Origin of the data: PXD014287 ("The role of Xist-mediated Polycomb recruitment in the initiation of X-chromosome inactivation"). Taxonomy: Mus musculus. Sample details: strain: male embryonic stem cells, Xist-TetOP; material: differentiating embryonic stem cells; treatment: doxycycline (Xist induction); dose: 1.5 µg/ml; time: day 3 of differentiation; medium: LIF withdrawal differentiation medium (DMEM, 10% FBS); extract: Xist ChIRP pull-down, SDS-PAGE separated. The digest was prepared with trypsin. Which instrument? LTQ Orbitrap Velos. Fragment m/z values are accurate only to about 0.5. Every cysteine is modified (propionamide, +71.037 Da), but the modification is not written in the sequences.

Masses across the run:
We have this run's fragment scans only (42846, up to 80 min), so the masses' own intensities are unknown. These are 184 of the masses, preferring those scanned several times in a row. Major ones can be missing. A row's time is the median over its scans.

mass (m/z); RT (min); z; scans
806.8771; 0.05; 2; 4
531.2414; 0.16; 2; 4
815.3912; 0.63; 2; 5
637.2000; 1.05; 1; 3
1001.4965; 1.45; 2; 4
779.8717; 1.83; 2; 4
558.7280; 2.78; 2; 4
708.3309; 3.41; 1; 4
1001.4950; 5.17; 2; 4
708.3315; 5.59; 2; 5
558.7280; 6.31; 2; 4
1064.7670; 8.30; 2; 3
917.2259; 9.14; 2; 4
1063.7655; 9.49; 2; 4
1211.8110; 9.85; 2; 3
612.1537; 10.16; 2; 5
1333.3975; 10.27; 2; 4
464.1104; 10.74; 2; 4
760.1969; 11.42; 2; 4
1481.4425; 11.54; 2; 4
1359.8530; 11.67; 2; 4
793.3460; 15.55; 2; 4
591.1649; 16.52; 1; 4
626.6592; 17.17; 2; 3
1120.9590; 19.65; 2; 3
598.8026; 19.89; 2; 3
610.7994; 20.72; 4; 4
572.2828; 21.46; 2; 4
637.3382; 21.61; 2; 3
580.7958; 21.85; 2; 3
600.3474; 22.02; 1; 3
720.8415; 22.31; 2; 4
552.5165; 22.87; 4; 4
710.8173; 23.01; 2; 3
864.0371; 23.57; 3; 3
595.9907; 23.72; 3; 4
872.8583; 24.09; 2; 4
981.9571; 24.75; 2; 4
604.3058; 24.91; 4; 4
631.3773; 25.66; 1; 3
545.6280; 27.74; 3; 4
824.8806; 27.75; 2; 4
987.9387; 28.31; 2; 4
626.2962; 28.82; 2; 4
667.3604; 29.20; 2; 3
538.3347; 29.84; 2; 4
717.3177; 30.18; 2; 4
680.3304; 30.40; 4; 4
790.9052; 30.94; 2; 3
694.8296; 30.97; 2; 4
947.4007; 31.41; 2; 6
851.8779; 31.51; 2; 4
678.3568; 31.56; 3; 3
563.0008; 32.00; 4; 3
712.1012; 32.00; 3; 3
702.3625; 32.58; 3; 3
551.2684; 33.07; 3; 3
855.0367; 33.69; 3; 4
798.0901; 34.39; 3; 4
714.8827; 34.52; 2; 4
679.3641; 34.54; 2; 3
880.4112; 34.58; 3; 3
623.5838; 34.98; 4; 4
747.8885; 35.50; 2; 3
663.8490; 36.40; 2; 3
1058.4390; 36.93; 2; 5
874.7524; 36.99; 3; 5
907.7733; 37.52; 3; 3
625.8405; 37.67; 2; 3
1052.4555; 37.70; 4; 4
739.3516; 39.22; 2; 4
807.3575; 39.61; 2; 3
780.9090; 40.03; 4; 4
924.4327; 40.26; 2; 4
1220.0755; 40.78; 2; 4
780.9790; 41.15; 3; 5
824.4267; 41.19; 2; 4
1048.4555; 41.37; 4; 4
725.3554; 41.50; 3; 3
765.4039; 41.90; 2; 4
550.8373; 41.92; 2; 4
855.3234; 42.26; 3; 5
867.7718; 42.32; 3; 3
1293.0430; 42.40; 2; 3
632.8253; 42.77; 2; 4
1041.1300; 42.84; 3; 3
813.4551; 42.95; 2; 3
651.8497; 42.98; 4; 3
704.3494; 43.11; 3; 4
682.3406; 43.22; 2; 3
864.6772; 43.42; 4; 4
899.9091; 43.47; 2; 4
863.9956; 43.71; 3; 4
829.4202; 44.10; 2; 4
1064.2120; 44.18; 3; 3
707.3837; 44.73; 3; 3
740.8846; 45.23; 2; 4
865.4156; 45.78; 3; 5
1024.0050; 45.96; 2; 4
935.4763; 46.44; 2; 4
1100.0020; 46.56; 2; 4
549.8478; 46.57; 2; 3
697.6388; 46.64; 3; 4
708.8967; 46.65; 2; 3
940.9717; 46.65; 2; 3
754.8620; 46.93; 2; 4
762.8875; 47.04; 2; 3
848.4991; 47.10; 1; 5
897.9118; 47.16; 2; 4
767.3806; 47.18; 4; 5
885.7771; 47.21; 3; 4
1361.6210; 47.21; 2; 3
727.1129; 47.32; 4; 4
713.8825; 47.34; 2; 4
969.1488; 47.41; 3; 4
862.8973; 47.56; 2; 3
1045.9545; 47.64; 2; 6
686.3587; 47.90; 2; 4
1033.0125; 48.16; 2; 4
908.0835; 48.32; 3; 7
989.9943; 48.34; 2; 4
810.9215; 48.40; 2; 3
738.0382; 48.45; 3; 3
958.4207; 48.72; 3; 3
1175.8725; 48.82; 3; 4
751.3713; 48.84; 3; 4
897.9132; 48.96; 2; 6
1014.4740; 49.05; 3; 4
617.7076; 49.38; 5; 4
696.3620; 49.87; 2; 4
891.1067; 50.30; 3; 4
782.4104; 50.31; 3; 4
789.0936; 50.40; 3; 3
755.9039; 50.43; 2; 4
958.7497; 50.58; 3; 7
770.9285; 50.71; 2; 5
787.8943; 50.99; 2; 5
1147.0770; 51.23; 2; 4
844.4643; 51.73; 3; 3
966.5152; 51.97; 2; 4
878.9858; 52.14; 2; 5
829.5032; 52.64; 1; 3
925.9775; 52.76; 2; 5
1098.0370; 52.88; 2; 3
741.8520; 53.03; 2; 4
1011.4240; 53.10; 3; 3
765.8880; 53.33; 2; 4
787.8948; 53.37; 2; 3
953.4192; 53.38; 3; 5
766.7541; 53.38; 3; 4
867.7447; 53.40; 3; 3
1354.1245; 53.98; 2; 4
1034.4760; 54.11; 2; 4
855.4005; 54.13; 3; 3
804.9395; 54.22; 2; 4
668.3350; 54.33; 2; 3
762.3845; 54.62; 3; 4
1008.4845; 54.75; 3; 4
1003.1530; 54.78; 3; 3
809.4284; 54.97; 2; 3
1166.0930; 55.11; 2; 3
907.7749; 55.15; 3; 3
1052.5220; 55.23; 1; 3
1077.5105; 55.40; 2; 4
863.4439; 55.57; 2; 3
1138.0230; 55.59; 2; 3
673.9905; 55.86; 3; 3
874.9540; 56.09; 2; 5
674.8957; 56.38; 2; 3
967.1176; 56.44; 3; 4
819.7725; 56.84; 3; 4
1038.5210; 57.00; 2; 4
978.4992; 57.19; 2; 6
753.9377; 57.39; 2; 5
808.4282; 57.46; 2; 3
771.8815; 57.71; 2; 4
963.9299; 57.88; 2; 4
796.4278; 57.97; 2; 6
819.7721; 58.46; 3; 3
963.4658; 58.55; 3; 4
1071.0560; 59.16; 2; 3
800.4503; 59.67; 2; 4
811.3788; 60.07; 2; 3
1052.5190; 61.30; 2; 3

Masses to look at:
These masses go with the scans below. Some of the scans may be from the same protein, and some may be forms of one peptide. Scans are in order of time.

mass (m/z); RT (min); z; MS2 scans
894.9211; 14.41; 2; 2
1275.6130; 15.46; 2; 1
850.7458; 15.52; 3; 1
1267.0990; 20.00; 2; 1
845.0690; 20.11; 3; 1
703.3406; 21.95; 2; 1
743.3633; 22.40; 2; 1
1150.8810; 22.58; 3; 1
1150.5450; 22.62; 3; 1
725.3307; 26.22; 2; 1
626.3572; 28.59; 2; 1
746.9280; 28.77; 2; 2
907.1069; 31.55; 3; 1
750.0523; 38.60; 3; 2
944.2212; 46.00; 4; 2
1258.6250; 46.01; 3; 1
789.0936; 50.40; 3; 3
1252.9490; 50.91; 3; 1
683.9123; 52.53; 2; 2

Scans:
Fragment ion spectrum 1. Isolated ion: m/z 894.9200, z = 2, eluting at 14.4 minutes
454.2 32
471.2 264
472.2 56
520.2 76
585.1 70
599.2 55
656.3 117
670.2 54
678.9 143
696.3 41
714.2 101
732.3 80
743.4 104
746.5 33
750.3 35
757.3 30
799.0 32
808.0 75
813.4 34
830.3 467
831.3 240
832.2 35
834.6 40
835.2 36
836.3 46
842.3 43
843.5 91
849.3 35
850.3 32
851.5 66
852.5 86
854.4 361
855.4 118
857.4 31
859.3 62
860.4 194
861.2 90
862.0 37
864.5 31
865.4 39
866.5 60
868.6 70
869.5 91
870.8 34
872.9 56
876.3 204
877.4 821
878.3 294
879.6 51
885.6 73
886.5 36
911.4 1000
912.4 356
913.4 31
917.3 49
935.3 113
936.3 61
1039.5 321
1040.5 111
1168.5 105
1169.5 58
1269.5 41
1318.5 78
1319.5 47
What each peak is:
- 471.2: y4
- 599.2: y5
- 656.3: y6
- 757.3: y7
- 854.4: y8
- 911.4: y9
- 1039.5: y10
- 1168.5: y11
- 1269.5: y12
- 678.9: y13++
- 743.4: y14++
- 750.3: b7
- 935.3: b9
- 1318.5: b13
- 454.2: y4-NH3
- 732.3: b7-H2O
- 860.4: b8-H2O
- 917.3: b9-H2O
- 472.2: y4 isotope
- 855.4: y8 isotope
- 912.4: y9 isotope
- 936.3: b9 isotope
- 1040.5: y10 isotope
- 1169.5: y11 isotope
- 1319.5: b13 isotope
Peptide: SSEESTEKGPTGQPQAR 99%

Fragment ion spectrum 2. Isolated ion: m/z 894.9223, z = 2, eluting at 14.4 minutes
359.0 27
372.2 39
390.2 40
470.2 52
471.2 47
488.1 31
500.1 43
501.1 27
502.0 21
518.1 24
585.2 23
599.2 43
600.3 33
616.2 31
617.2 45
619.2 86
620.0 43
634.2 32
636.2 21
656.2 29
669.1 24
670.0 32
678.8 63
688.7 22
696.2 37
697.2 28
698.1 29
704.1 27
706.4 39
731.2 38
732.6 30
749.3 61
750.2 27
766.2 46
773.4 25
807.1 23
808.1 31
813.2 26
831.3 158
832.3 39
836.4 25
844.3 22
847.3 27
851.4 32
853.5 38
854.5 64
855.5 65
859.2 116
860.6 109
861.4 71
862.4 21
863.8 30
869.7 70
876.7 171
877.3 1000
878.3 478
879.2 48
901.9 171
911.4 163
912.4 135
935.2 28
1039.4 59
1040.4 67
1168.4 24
The same precursor as scan 1 and at about the same time. The peaks in common include that scan's b7, y4, y5, y6, y9 and y10.
What each peak is:
- 471.2: y4
- 599.2: y5
- 656.2: y6
- 911.4: y9
- 1039.4: y10
- 750.2: b7
- 836.4: y8-H2O
Peptide: SSEESTEKGPTGQPQAR 98%

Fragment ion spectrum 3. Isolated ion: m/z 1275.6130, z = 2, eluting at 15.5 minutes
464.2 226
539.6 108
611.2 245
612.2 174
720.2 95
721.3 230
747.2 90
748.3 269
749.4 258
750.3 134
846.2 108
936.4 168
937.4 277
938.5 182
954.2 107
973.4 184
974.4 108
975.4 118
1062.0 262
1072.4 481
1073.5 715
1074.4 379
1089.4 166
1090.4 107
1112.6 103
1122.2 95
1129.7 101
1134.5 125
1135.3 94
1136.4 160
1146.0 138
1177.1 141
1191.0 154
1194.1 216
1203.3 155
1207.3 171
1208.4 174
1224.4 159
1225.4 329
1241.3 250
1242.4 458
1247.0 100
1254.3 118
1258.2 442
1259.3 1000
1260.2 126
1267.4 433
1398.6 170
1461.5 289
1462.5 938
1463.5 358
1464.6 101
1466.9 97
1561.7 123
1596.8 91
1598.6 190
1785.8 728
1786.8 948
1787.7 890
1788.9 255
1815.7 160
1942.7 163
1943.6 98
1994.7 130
What each peak is:
- 464.2: y4
- 721.3: y6
- 936.4: y8
- 1135.3: y10
- 1461.5: y13
- 1785.8: y16
- 1089.4: b10
- 611.2: b6-NH3
- 747.2: b7-H2O
- 748.3: b7-NH3
- 973.4: b9-NH3
- 1072.4: b10-NH3
- 1398.6: b13-NH3
- 1596.8: b15-H2O
- 1267.4: p-NH3++
- 974.4: b9-NH3 isotope
- 1090.4: b10 isotope
- 1786.8: y16 isotope
Peptide: QAQTQAHPQVPTQAQSQEQTSEK 90%

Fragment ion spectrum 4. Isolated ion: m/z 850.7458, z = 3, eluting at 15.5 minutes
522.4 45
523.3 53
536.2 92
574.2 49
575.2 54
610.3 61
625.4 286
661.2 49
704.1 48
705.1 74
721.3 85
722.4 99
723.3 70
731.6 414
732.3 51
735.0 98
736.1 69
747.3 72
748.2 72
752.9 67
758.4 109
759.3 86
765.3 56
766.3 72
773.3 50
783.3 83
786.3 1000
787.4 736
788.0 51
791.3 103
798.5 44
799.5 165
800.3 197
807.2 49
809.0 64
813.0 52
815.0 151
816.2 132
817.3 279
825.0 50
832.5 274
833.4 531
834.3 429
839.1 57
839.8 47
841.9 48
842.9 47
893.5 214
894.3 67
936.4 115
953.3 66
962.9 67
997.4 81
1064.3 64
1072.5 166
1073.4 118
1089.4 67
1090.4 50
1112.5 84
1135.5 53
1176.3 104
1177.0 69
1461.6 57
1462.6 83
Same neutral mass as scan 3, in a different charge state and at about the same time. Shared peaks include scan 3's b10, y6, y8, y10 and y13.
What each peak is:
- 721.3: y6
- 936.4: y8
- 1135.5: y10
- 1461.6: y13
- 731.6: y13++
- 893.5: y16++
- 997.4: y18++
- 1112.5: y20++
- 1176.3: y21++
- 765.3: b7
- 1089.4: b10
- 575.2: y5-NH3
- 722.4: y13-H2O++
- 610.3: b6-H2O
- 747.3: b7-H2O
- 1072.5: b10-NH3
- 735.0: b14-H2O++
- 1073.4: b10-NH3 isotope
- 1090.4: b10 isotope
Peptide: QAQTQAHPQVPTQAQSQEQTSEK 90%

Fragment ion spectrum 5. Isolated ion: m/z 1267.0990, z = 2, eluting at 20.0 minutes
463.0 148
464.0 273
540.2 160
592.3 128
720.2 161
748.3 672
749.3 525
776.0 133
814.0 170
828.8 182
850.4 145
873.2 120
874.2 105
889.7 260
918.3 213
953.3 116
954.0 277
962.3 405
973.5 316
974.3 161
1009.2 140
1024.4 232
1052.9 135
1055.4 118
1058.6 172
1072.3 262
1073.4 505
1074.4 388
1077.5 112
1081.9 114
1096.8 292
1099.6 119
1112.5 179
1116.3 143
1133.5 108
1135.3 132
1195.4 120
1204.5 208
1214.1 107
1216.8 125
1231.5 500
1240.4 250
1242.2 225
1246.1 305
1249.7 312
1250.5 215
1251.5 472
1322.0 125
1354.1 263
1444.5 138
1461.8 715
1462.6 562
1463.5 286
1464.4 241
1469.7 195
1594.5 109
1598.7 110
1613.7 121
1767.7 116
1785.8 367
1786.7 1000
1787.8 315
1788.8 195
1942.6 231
Relative to scan 3, this peptide measures about 17.03 Da lighter. Shared peaks include that scan's y4, y10, y13 and y16. Shifted by that mass: scan 3's b10 to 1072.3.
What each peak is:
- 464.0: y4
- 592.3: y5
- 1135.3: y10
- 1461.8: y13
- 1785.8: y16
- 962.3: y17++
- 540.2: b5
- 748.3: b7
- 973.5: b9
- 1072.3: b10
- 1469.7: b14
- 918.3: y8-H2O
- 1055.4: b10-NH3
- 720.2: a7
- 974.3: b9 isotope
- 1462.6: y13 isotope
Peptide: (-17.03)-QAQTQAHPQVPTQAQSQEQTSEK 90%

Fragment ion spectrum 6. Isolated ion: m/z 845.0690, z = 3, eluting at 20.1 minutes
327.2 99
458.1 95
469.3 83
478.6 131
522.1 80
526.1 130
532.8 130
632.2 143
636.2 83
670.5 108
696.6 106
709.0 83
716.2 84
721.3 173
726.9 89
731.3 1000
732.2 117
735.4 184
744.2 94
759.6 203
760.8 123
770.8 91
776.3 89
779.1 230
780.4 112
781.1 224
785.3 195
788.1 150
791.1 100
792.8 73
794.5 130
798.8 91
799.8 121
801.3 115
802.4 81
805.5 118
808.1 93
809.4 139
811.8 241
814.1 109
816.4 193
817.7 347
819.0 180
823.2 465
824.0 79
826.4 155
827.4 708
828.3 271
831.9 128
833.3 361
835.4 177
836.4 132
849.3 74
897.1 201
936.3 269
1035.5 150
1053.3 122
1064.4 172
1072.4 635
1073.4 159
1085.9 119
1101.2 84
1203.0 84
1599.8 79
Against scan 3, this peptide measures about 17.03 Da lighter. The peaks in common include scan 3's y6 and y8. Moved by the same mass: that scan's b10 to 1072.4.
What each peak is:
- 721.3: y6
- 849.3: y7
- 936.3: y8
- 1064.4: y9
- 532.8: y9++
- 632.2: y11++
- 731.3: y13++
- 781.1: y14++
- 808.1: y22+++
- 1072.4: b10
- 735.4: b14++
- 799.8: b15++
- 1035.5: b19++
- 1085.9: b20++
- 522.1: b5-H2O
- 827.4: b8-H2O
- 828.3: b8-H2O isotope
- 1073.4: b10 isotope
Peptide: (-17.03)-QAQTQAHPQVPTQAQSQEQTSEK 90%

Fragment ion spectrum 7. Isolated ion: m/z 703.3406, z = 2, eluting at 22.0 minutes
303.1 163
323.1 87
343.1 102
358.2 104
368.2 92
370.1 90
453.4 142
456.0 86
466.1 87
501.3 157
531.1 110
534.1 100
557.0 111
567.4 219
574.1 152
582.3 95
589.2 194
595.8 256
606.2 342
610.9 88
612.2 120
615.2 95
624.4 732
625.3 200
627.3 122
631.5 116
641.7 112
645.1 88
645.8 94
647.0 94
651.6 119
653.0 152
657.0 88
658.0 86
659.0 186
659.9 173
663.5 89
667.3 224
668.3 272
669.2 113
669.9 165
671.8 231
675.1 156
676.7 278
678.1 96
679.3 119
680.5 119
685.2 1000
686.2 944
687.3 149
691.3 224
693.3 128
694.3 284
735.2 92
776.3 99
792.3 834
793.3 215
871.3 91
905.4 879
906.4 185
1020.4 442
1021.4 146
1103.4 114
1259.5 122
What each peak is:
- 303.1: y2
- 606.2: y4
- 735.2: y5
- 792.3: y6
- 905.4: y7
- 453.4: y7++
- 1020.4: y8
- 567.4: y9++
- 595.8: y10++
- 624.4: y11++
- 501.3: b6
- 1103.4: b11
- 589.2: y4-NH3
- 358.2: a5
- 694.3: p-H2O++
- 793.3: y6 isotope
- 906.4: y7 isotope
- 1021.4: y8 isotope
Peptide: SAGGLDLGECEKR 99%

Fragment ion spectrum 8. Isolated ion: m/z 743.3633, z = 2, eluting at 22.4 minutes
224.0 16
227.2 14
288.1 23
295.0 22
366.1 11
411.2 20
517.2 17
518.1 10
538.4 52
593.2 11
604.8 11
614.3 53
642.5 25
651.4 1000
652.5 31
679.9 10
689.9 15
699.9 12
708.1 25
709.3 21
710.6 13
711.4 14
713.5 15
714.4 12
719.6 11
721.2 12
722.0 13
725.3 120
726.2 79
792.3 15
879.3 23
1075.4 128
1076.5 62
What each peak is:
- 879.3: y8
- 1075.4: y10
- 538.4: y10++
- 651.4: y12++
- 708.1: y13++
- 642.5: y12-H2O++
- 1076.5: y10 isotope
Peptide: ALPEPVSAQSSEDR 99%

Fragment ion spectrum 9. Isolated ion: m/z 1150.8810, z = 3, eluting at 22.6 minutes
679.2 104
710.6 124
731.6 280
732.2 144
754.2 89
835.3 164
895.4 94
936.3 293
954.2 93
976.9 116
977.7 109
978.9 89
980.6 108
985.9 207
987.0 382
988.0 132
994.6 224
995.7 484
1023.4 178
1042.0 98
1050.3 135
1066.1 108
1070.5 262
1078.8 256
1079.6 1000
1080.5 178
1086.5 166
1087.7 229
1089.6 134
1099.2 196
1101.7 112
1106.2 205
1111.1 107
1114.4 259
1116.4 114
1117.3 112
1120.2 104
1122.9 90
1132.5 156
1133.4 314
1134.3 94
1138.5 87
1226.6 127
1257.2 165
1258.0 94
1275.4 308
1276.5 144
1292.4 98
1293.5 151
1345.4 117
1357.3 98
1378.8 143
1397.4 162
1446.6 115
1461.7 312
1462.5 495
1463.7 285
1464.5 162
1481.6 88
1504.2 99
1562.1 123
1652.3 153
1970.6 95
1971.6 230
What each peak is:
- 936.3: y8
- 1461.7: y13
- 731.6: y13++
- 1114.4: y20++
- 1446.6: y26++
- 994.6: b18++
- 1257.2: b23++
- 1292.4: b12 or b24-NH3++
Peptide: QAQTQTSPEHLAPQQDQVPTQAQSQEQTSEK via the M+2 peak 60%

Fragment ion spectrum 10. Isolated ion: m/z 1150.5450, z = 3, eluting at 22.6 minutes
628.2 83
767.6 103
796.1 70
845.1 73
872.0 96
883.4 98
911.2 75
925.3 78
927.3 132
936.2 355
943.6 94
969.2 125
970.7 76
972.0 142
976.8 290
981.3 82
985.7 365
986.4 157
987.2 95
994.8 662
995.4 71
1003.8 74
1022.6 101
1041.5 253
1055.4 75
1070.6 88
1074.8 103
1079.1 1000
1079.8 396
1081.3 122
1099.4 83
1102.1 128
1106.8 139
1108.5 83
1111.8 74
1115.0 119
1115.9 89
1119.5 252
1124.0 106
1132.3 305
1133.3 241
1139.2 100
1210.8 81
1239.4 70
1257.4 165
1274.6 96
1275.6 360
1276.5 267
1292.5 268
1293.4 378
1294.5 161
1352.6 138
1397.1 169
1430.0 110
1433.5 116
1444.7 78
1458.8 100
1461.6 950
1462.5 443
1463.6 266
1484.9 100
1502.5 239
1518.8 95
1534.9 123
What each peak is:
- 936.2: y8
- 1461.6: y13
- 845.1: y15++
- 1079.1: y19++
- 1239.4: y22++
- 1352.6: y24++
- 1108.5: b10
- 1292.5: b12
- 994.8: b18++
- 1257.4: b23++
- 1444.7: y13-NH3
- 1274.6: b12-H2O
- 1275.6: b12-NH3
- 872.0: b16-H2O++
- 1276.5: b12-NH3 isotope
- 1462.5: y13 isotope
Peptide: QAQTQTSPEHLAPQQDQVPTQAQSQEQTSEK via the M+1 peak 75%

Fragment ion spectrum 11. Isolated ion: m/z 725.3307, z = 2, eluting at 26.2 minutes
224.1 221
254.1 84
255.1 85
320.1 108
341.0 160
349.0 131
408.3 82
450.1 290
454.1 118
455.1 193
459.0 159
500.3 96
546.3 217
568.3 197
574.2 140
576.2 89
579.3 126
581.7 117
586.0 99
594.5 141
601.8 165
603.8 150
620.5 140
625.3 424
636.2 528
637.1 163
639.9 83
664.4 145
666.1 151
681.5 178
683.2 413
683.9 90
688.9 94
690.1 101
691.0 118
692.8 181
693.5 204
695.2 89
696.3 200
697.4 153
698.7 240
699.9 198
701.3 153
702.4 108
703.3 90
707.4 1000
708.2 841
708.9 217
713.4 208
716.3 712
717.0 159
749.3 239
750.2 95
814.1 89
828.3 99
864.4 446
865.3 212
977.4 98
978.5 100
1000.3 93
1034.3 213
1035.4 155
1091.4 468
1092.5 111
What each peak is:
- 450.1: y3
- 579.3: y4
- 636.2: y5
- 749.3: y6
- 864.4: y7
- 977.4: y8
- 1034.3: y9
- 1091.4: y10
- 546.3: y10++
- 581.7: y11++
- 625.3: y12++
- 701.3: b8
- 1000.3: b11
- 341.0: b4-H2O
- 455.1: b6-H2O
- 568.3: b7-H2O
- 683.2: b8-H2O
- 716.3: p-H2O++
- 637.1: y5 isotope
- 750.2: y6 isotope
- 865.3: y7 isotope
- 1035.4: y9 isotope
- 1092.5: y10 isotope
Peptide: EASAGGLDLGECEK 99%

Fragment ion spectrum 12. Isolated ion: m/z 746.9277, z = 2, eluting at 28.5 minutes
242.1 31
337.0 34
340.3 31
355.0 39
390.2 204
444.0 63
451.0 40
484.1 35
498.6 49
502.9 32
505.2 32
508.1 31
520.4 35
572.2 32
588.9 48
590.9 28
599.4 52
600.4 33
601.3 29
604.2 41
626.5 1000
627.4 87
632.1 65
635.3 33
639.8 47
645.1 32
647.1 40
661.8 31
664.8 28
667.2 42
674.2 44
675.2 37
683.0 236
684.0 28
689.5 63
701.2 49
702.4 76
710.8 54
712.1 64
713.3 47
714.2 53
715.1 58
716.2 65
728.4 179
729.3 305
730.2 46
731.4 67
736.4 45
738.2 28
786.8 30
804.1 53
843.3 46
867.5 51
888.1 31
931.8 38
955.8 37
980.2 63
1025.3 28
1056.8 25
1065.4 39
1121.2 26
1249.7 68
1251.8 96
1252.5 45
What each peak is:
- 1251.8: y11
- 626.5: y11++
- 242.1: b2
- 1249.7: b11
- 520.4: b5-H2O
Peptide: IQPQALQIQTQPK 95%

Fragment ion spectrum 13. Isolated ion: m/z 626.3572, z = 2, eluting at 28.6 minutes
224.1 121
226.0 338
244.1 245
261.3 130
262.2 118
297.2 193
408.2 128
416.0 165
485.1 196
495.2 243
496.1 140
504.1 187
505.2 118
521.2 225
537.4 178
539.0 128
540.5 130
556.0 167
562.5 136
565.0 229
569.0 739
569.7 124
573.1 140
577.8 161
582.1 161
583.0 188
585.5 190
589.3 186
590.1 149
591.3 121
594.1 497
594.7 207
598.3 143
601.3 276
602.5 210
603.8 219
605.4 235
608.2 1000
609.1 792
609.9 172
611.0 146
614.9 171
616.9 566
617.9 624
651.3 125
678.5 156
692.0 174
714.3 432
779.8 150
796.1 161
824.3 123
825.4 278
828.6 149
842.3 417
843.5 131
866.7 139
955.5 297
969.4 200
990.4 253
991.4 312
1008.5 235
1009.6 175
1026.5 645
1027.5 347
What each peak is:
- 244.1: y2
- 601.3: y5
- 714.3: y6
- 842.3: y7
- 955.5: y8
- 1026.5: y9
- 577.8: y10++
- 226.0: b2
- 297.2: b3
- 651.3: b6
- 1008.5: b9
- 990.4: b9-H2O
- 616.9: p-H2O++
- 1027.5: y9 isotope
Peptide: PQALQIQTQPK 99%

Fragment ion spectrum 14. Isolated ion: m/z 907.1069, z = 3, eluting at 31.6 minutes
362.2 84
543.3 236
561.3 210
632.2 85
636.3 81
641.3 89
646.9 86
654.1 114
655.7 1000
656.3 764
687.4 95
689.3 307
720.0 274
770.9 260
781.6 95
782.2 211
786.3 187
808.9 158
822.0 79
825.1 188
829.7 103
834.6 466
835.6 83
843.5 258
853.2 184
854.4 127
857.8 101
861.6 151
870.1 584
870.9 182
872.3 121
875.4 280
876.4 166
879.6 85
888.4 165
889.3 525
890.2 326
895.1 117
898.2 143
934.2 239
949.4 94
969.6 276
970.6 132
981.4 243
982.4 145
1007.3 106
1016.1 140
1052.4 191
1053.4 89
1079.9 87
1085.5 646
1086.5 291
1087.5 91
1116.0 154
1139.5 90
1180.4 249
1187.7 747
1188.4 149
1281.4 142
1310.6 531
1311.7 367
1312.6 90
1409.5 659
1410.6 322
What each peak is:
- 362.2: y3
- 561.3: y5
- 689.3: y6
- 875.4: y7
- 1085.5: y9
- 1310.6: y11
- 655.7: y11++
- 720.0: y12++
- 770.9: y13++
- 834.6: y14++
- 870.1: y15++
- 934.2: y16++
- 969.6: y17++
- 1139.5: y20++
- 1187.7: y21++
- 654.1: b6
- 782.2: b7
- 853.2: b8
- 981.4: b9
- 1052.4: b10
- 1180.4: b11
- 1281.4: b12
- 641.3: b12++
- 1409.5: b13
- 1016.1: b18++
- 1079.9: b19++
- 636.3: b6-H2O
- 632.2: b12-H2O++
- 808.9: b15-H2O++
- 854.4: b8 isotope
- 876.4: y7 isotope
- 982.4: b9 isotope
- 1053.4: b10 isotope
- 1086.5: y9 isotope
- 1311.7: y11 isotope
- 1410.6: b13 isotope
Peptide: ETDPPNQAQAQTQPQPLWQAQSQK 99%

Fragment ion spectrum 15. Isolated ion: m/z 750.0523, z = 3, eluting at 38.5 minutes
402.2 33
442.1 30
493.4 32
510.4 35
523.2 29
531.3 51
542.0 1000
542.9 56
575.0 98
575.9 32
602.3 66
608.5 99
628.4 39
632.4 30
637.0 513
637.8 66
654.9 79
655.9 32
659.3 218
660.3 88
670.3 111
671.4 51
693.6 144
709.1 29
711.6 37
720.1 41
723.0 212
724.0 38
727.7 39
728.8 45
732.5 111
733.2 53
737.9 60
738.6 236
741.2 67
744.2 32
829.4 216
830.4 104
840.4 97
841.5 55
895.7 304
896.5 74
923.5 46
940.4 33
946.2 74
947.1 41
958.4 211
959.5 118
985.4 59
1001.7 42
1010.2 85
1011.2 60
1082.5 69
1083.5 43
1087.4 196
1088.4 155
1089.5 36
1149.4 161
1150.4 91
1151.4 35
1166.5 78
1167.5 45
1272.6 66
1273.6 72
What each peak is:
- 985.4: y8
- 1082.5: y9
- 542.0: y9++
- 654.9: y11++
- 711.6: y12++
- 895.7: y15++
- 946.2: y16++
- 1010.2: y17++
- 940.4: b8
- 1166.5: b10
- 632.4: b11++
- 442.1: b4-NH3
- 575.0: b10-H2O++
- 1083.5: y9 isotope
- 1167.5: b10 isotope
Peptide: QTQTPDRLPEPPEVQM(+15.99)LPR 99%

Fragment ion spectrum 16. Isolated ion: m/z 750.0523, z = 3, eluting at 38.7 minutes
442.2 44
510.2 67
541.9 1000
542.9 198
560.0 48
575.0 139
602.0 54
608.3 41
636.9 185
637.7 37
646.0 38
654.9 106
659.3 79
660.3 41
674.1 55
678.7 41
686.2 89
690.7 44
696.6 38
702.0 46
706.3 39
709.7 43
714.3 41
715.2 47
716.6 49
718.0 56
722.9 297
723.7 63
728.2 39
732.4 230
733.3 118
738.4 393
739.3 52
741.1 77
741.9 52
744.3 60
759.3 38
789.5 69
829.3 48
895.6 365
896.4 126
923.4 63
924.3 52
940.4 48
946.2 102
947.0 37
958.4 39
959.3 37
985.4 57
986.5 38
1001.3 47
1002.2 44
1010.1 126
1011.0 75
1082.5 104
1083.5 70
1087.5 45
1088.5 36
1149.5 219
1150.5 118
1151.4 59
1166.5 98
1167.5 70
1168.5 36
The same precursor as scan 15 and at about the same time. The peaks in common include scan 15's b10, y8, y9, y9++, y11++, y15++, y16++ and y17++.
What each peak is:
- 759.3: y6
- 985.4: y8
- 1082.5: y9
- 541.9: y9++
- 654.9: y11++
- 789.5: y13++
- 895.6: y15++
- 946.2: y16++
- 1010.1: y17++
- 940.4: b8
- 1166.5: b10
- 1149.5: b10-NH3
- 575.0: b10-H2O++
- 986.5: y8 isotope
- 1083.5: y9 isotope
- 1150.5: b10-NH3 isotope
- 1167.5: b10 isotope
Peptide: QTQTPDRLPEPPEVQM(+15.99)LPR 99%

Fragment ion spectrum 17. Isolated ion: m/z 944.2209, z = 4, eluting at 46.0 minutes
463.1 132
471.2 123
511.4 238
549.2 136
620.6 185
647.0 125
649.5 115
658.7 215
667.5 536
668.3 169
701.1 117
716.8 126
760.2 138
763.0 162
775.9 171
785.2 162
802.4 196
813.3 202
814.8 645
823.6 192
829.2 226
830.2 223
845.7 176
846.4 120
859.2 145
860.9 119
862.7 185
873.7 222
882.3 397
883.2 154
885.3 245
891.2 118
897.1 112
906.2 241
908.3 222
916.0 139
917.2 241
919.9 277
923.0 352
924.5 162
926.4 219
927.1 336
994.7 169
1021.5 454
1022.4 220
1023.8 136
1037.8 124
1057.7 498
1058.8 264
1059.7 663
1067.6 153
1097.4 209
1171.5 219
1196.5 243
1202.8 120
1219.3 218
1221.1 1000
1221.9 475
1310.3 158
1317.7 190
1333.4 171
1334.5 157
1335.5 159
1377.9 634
What each peak is:
- 924.5: y7
- 1021.5: y8
- 511.4: y8++
- 667.5: y11++
- 647.0: b12++
- 823.6: b15++
- 994.7: b18++
- 1171.5: b21++
- 1221.1: b22++
- 1022.4: y8 isotope
Peptide: QAQTQTSPEHLAPQQDQVEPQVPSQPPWQLQPR 90%

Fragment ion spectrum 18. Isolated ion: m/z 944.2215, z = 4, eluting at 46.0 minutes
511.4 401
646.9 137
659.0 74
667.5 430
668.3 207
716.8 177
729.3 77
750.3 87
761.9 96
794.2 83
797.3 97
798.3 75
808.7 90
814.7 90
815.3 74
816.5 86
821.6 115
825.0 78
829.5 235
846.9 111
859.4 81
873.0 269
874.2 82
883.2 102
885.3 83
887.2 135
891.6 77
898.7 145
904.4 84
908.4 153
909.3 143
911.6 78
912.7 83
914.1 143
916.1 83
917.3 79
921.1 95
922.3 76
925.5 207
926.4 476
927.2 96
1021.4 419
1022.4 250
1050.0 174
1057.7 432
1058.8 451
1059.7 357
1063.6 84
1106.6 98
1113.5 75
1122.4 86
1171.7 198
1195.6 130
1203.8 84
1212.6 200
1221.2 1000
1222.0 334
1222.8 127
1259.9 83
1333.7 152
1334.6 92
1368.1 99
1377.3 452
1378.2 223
Same precursor as scan 17 and at about the same time. Recurring here: scan 17's b12++, b21++, b22++, y8, y8++ and y11++.
What each peak is:
- 1021.4: y8
- 511.4: y8++
- 667.5: y11++
- 716.8: y12++
- 829.5: y14++
- 646.9: b12++
- 1058.8: b19++
- 1171.7: b21++
- 1221.2: b22++
- 1377.3: b25++
- 1050.0: b19-H2O++
- 1368.1: b25-H2O++
- 1333.7: y11 or y23++
- 1022.4: y8 isotope
Peptide: QAQTQTSPEHLAPQQDQVEPQVPSQPPWQLQPR 60%

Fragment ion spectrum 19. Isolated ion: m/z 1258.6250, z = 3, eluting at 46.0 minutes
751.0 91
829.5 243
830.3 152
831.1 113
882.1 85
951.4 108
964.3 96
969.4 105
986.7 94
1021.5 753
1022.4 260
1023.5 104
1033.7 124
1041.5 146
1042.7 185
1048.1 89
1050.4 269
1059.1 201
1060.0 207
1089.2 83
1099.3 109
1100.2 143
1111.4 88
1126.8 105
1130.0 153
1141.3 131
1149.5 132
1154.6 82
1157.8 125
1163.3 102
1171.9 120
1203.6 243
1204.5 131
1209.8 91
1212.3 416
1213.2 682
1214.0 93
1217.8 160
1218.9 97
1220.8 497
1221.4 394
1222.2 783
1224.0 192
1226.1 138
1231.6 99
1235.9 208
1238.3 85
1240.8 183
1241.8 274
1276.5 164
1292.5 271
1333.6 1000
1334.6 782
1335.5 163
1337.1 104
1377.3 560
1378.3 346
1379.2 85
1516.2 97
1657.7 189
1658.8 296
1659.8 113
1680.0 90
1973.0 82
What each peak is:
- 1021.5: y8
- 1149.5: y9
- 1333.6: y11
- 1657.7: y14
- 829.5: y14++
- 1241.8: y21++
- 1292.5: b12
- 1059.1: b19++
- 1220.8: b22++
- 1377.3: b25++
- 1022.4: y8 isotope
- 1334.6: y11 isotope
Peptide: QAQTQTSPEHLAPQQDQVEPQVPSQPPWQLQPR 60%

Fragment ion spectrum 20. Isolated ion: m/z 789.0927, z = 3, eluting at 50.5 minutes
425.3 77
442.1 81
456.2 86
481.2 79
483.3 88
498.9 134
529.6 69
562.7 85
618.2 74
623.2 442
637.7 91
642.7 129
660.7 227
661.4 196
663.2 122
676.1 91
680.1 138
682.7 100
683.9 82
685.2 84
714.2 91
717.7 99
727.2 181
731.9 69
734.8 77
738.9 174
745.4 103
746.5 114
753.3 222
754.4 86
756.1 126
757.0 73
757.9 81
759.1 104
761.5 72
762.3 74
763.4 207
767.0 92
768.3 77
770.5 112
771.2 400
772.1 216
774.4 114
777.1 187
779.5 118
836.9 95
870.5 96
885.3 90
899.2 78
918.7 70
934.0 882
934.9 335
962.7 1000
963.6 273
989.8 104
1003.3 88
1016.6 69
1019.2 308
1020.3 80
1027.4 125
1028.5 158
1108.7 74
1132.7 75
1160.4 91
What each peak is:
- 456.2: y4
- 738.9: y14++
- 836.9: y16++
- 934.0: y18++
- 623.2: y18+++
- 962.7: y19++
- 1019.2: y20++
- 425.3: b4-NH3
- 481.2: b5-H2O
Peptide: QSLLGPPPVGVPINPSQLN(+0.98)HSGR 70% / QSLLGPPPVGVPINPSQ(+0.98)LNHSGR 10% / QSLLGPPPVGVPIN(+0.98)PSQLNHSGR 5%
Localization is not certain.

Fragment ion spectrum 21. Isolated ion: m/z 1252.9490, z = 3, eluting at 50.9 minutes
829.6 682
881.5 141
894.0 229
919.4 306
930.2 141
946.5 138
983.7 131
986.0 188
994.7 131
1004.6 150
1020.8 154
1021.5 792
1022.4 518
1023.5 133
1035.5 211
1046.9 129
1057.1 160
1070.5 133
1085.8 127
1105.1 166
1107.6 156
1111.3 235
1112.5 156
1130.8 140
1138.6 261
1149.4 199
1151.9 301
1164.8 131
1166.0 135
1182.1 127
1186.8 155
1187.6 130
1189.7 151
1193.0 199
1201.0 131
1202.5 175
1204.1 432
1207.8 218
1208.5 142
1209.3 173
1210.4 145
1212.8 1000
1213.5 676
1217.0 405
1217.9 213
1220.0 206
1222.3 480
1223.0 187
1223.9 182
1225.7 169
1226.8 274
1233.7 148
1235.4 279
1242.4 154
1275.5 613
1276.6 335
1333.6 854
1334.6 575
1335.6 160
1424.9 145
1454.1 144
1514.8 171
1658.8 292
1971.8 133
Against scan 17, the neutral mass is about 17.03 Da lighter. The peaks in common include scan 17's y8. Moved by the same mass, divided by the ion's charge: that scan's b18++ to 986.0, b22++ to 1212.8.
What each peak is:
- 1021.5: y8
- 1149.4: y9
- 1333.6: y11
- 829.6: y14++
- 894.0: y15++
- 1193.0: y20++
- 1275.5: b12
- 986.0: b18++
- 1212.8: b22++
- 1022.4: y8 isotope
- 1276.6: b12 isotope
- 1334.6: y11 isotope
Peptide: (-17.03)-QAQTQTSPEHLAPQQDQVEPQVPSQPPWQLQPR 90%

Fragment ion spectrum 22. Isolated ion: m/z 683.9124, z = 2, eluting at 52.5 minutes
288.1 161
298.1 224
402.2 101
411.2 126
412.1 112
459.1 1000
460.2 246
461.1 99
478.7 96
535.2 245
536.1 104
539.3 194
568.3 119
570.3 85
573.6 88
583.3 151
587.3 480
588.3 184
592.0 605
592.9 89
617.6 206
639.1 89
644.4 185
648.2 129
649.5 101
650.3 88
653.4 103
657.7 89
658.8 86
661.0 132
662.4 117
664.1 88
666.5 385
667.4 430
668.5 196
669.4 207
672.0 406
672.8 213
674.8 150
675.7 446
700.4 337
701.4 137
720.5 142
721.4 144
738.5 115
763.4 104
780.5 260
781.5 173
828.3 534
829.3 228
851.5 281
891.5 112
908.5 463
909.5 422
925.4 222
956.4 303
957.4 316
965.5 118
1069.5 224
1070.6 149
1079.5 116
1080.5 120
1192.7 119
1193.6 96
What each peak is:
- 288.1: y2
- 402.2: y3
- 459.1: y4
- 587.3: y5
- 700.4: y6
- 828.3: y7
- 956.4: y8
- 478.7: y8++
- 1069.5: y9
- 535.2: y9++
- 592.0: y10++
- 298.1: b3
- 411.2: b4
- 539.3: b5
- 667.4: b6
- 780.5: b7
- 908.5: b8
- 965.5: b9
- 1079.5: b10
- 1192.7: b11
- 570.3: y5-NH3
- 763.4: b7-NH3
- 891.5: b8-NH3
- 674.8: p-H2O++
- 675.7: p-NH3++
- 460.2: y4 isotope
- 588.3: y5 isotope
- 668.5: b6 isotope
- 701.4: y6 isotope
- 829.3: y7 isotope
- 1070.6: y9 isotope
- 1193.6: b11 isotope
Peptide: ALLLQQLQGNLR 99%

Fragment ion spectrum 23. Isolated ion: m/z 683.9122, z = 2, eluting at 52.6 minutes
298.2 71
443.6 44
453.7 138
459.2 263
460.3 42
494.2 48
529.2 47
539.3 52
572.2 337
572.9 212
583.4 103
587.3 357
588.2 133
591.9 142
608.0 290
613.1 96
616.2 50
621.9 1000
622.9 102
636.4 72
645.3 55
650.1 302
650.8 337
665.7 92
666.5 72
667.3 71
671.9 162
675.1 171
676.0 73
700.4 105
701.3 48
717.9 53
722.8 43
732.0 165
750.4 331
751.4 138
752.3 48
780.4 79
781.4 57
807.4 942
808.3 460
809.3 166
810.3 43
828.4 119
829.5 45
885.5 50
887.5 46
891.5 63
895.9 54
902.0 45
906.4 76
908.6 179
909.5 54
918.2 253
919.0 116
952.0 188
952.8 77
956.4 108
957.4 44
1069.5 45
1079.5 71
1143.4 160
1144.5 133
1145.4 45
The same precursor as scan 22 and at about the same time. Recurring here: scan 22's b10, y4, y5, y6, y7, y8, y9 and y10++.
What each peak is:
- 459.2: y4
- 587.3: y5
- 700.4: y6
- 828.4: y7
- 956.4: y8
- 1069.5: y9
- 591.9: y10++
- 298.2: b3
- 539.3: b5
- 780.4: b7
- 908.6: b8
- 1079.5: b10
- 891.5: b8-NH3
- 675.1: p-H2O++
- 460.3: y4 isotope
- 588.2: y5 isotope
- 701.3: y6 isotope
- 829.5: y7 isotope
- 909.5: b8 isotope
- 957.4: y8 isotope
Peptide: ALLLQQLQGNLR 99%

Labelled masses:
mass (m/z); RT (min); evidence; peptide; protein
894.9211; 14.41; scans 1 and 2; SSEESTEKGPTGQPQAR; Ciz1
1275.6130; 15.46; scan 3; QAQTQAHPQVPTQAQSQEQTSEK; Ciz1
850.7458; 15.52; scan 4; QAQTQAHPQVPTQAQSQEQTSEK; Ciz1
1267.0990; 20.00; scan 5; (-17.03)-QAQTQAHPQVPTQAQSQEQTSEK; Ciz1
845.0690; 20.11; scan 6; (-17.03)-QAQTQAHPQVPTQAQSQEQTSEK; Ciz1
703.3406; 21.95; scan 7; SAGGLDLGECEKR; Ciz1
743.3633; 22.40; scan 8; ALPEPVSAQSSEDR; Ciz1
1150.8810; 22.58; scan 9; QAQTQTSPEHLAPQQDQVPTQAQSQEQTSEK via the M+2 peak (uncertain); a variant or close relative of Ciz1, if the peptide is right
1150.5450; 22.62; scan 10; QAQTQTSPEHLAPQQDQVPTQAQSQEQTSEK via the M+1 peak (uncertain); a variant or close relative of Ciz1, if the peptide is right
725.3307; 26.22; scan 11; EASAGGLDLGECEK; Ciz1
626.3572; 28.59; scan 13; PQALQIQTQPK; Ciz1
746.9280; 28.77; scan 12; IQPQALQIQTQPK; Ciz1
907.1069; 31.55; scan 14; ETDPPNQAQAQTQPQPLWQAQSQK; Ciz1
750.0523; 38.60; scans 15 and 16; QTQTPDRLPEPPEVQM(+15.99)LPR; Ciz1
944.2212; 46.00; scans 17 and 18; QAQTQTSPEHLAPQQDQVEPQVPSQPPWQLQPR; Ciz1
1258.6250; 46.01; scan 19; QAQTQTSPEHLAPQQDQVEPQVPSQPPWQLQPR (uncertain); Ciz1, if the peptide is right
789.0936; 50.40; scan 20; QSLLGPPPVGVPINPSQLN(+0.98)HSGR (site uncertain); Ciz1
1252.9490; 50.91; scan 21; (-17.03)-QAQTQTSPEHLAPQQDQVEPQVPSQPPWQLQPR; Ciz1
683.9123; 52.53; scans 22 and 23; ALLLQQLQGNLR; Ciz1

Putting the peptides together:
- Scans 1, 2, 3, 4, 5, 6, 7, 8, 11, 12, 13, 14, 15, 16, 17, 20, 21, 22 and 23: 12 peptides of CDKN1A interacting zinc finger protein 1 (Ciz1, A2AN61). These scans cover residues 88-99, 133-155, 238-254, 266-297, 301-380, 424-437 and 440-454 of its 821 residues. Scans 9, 10, 18 and 19 may belong here too.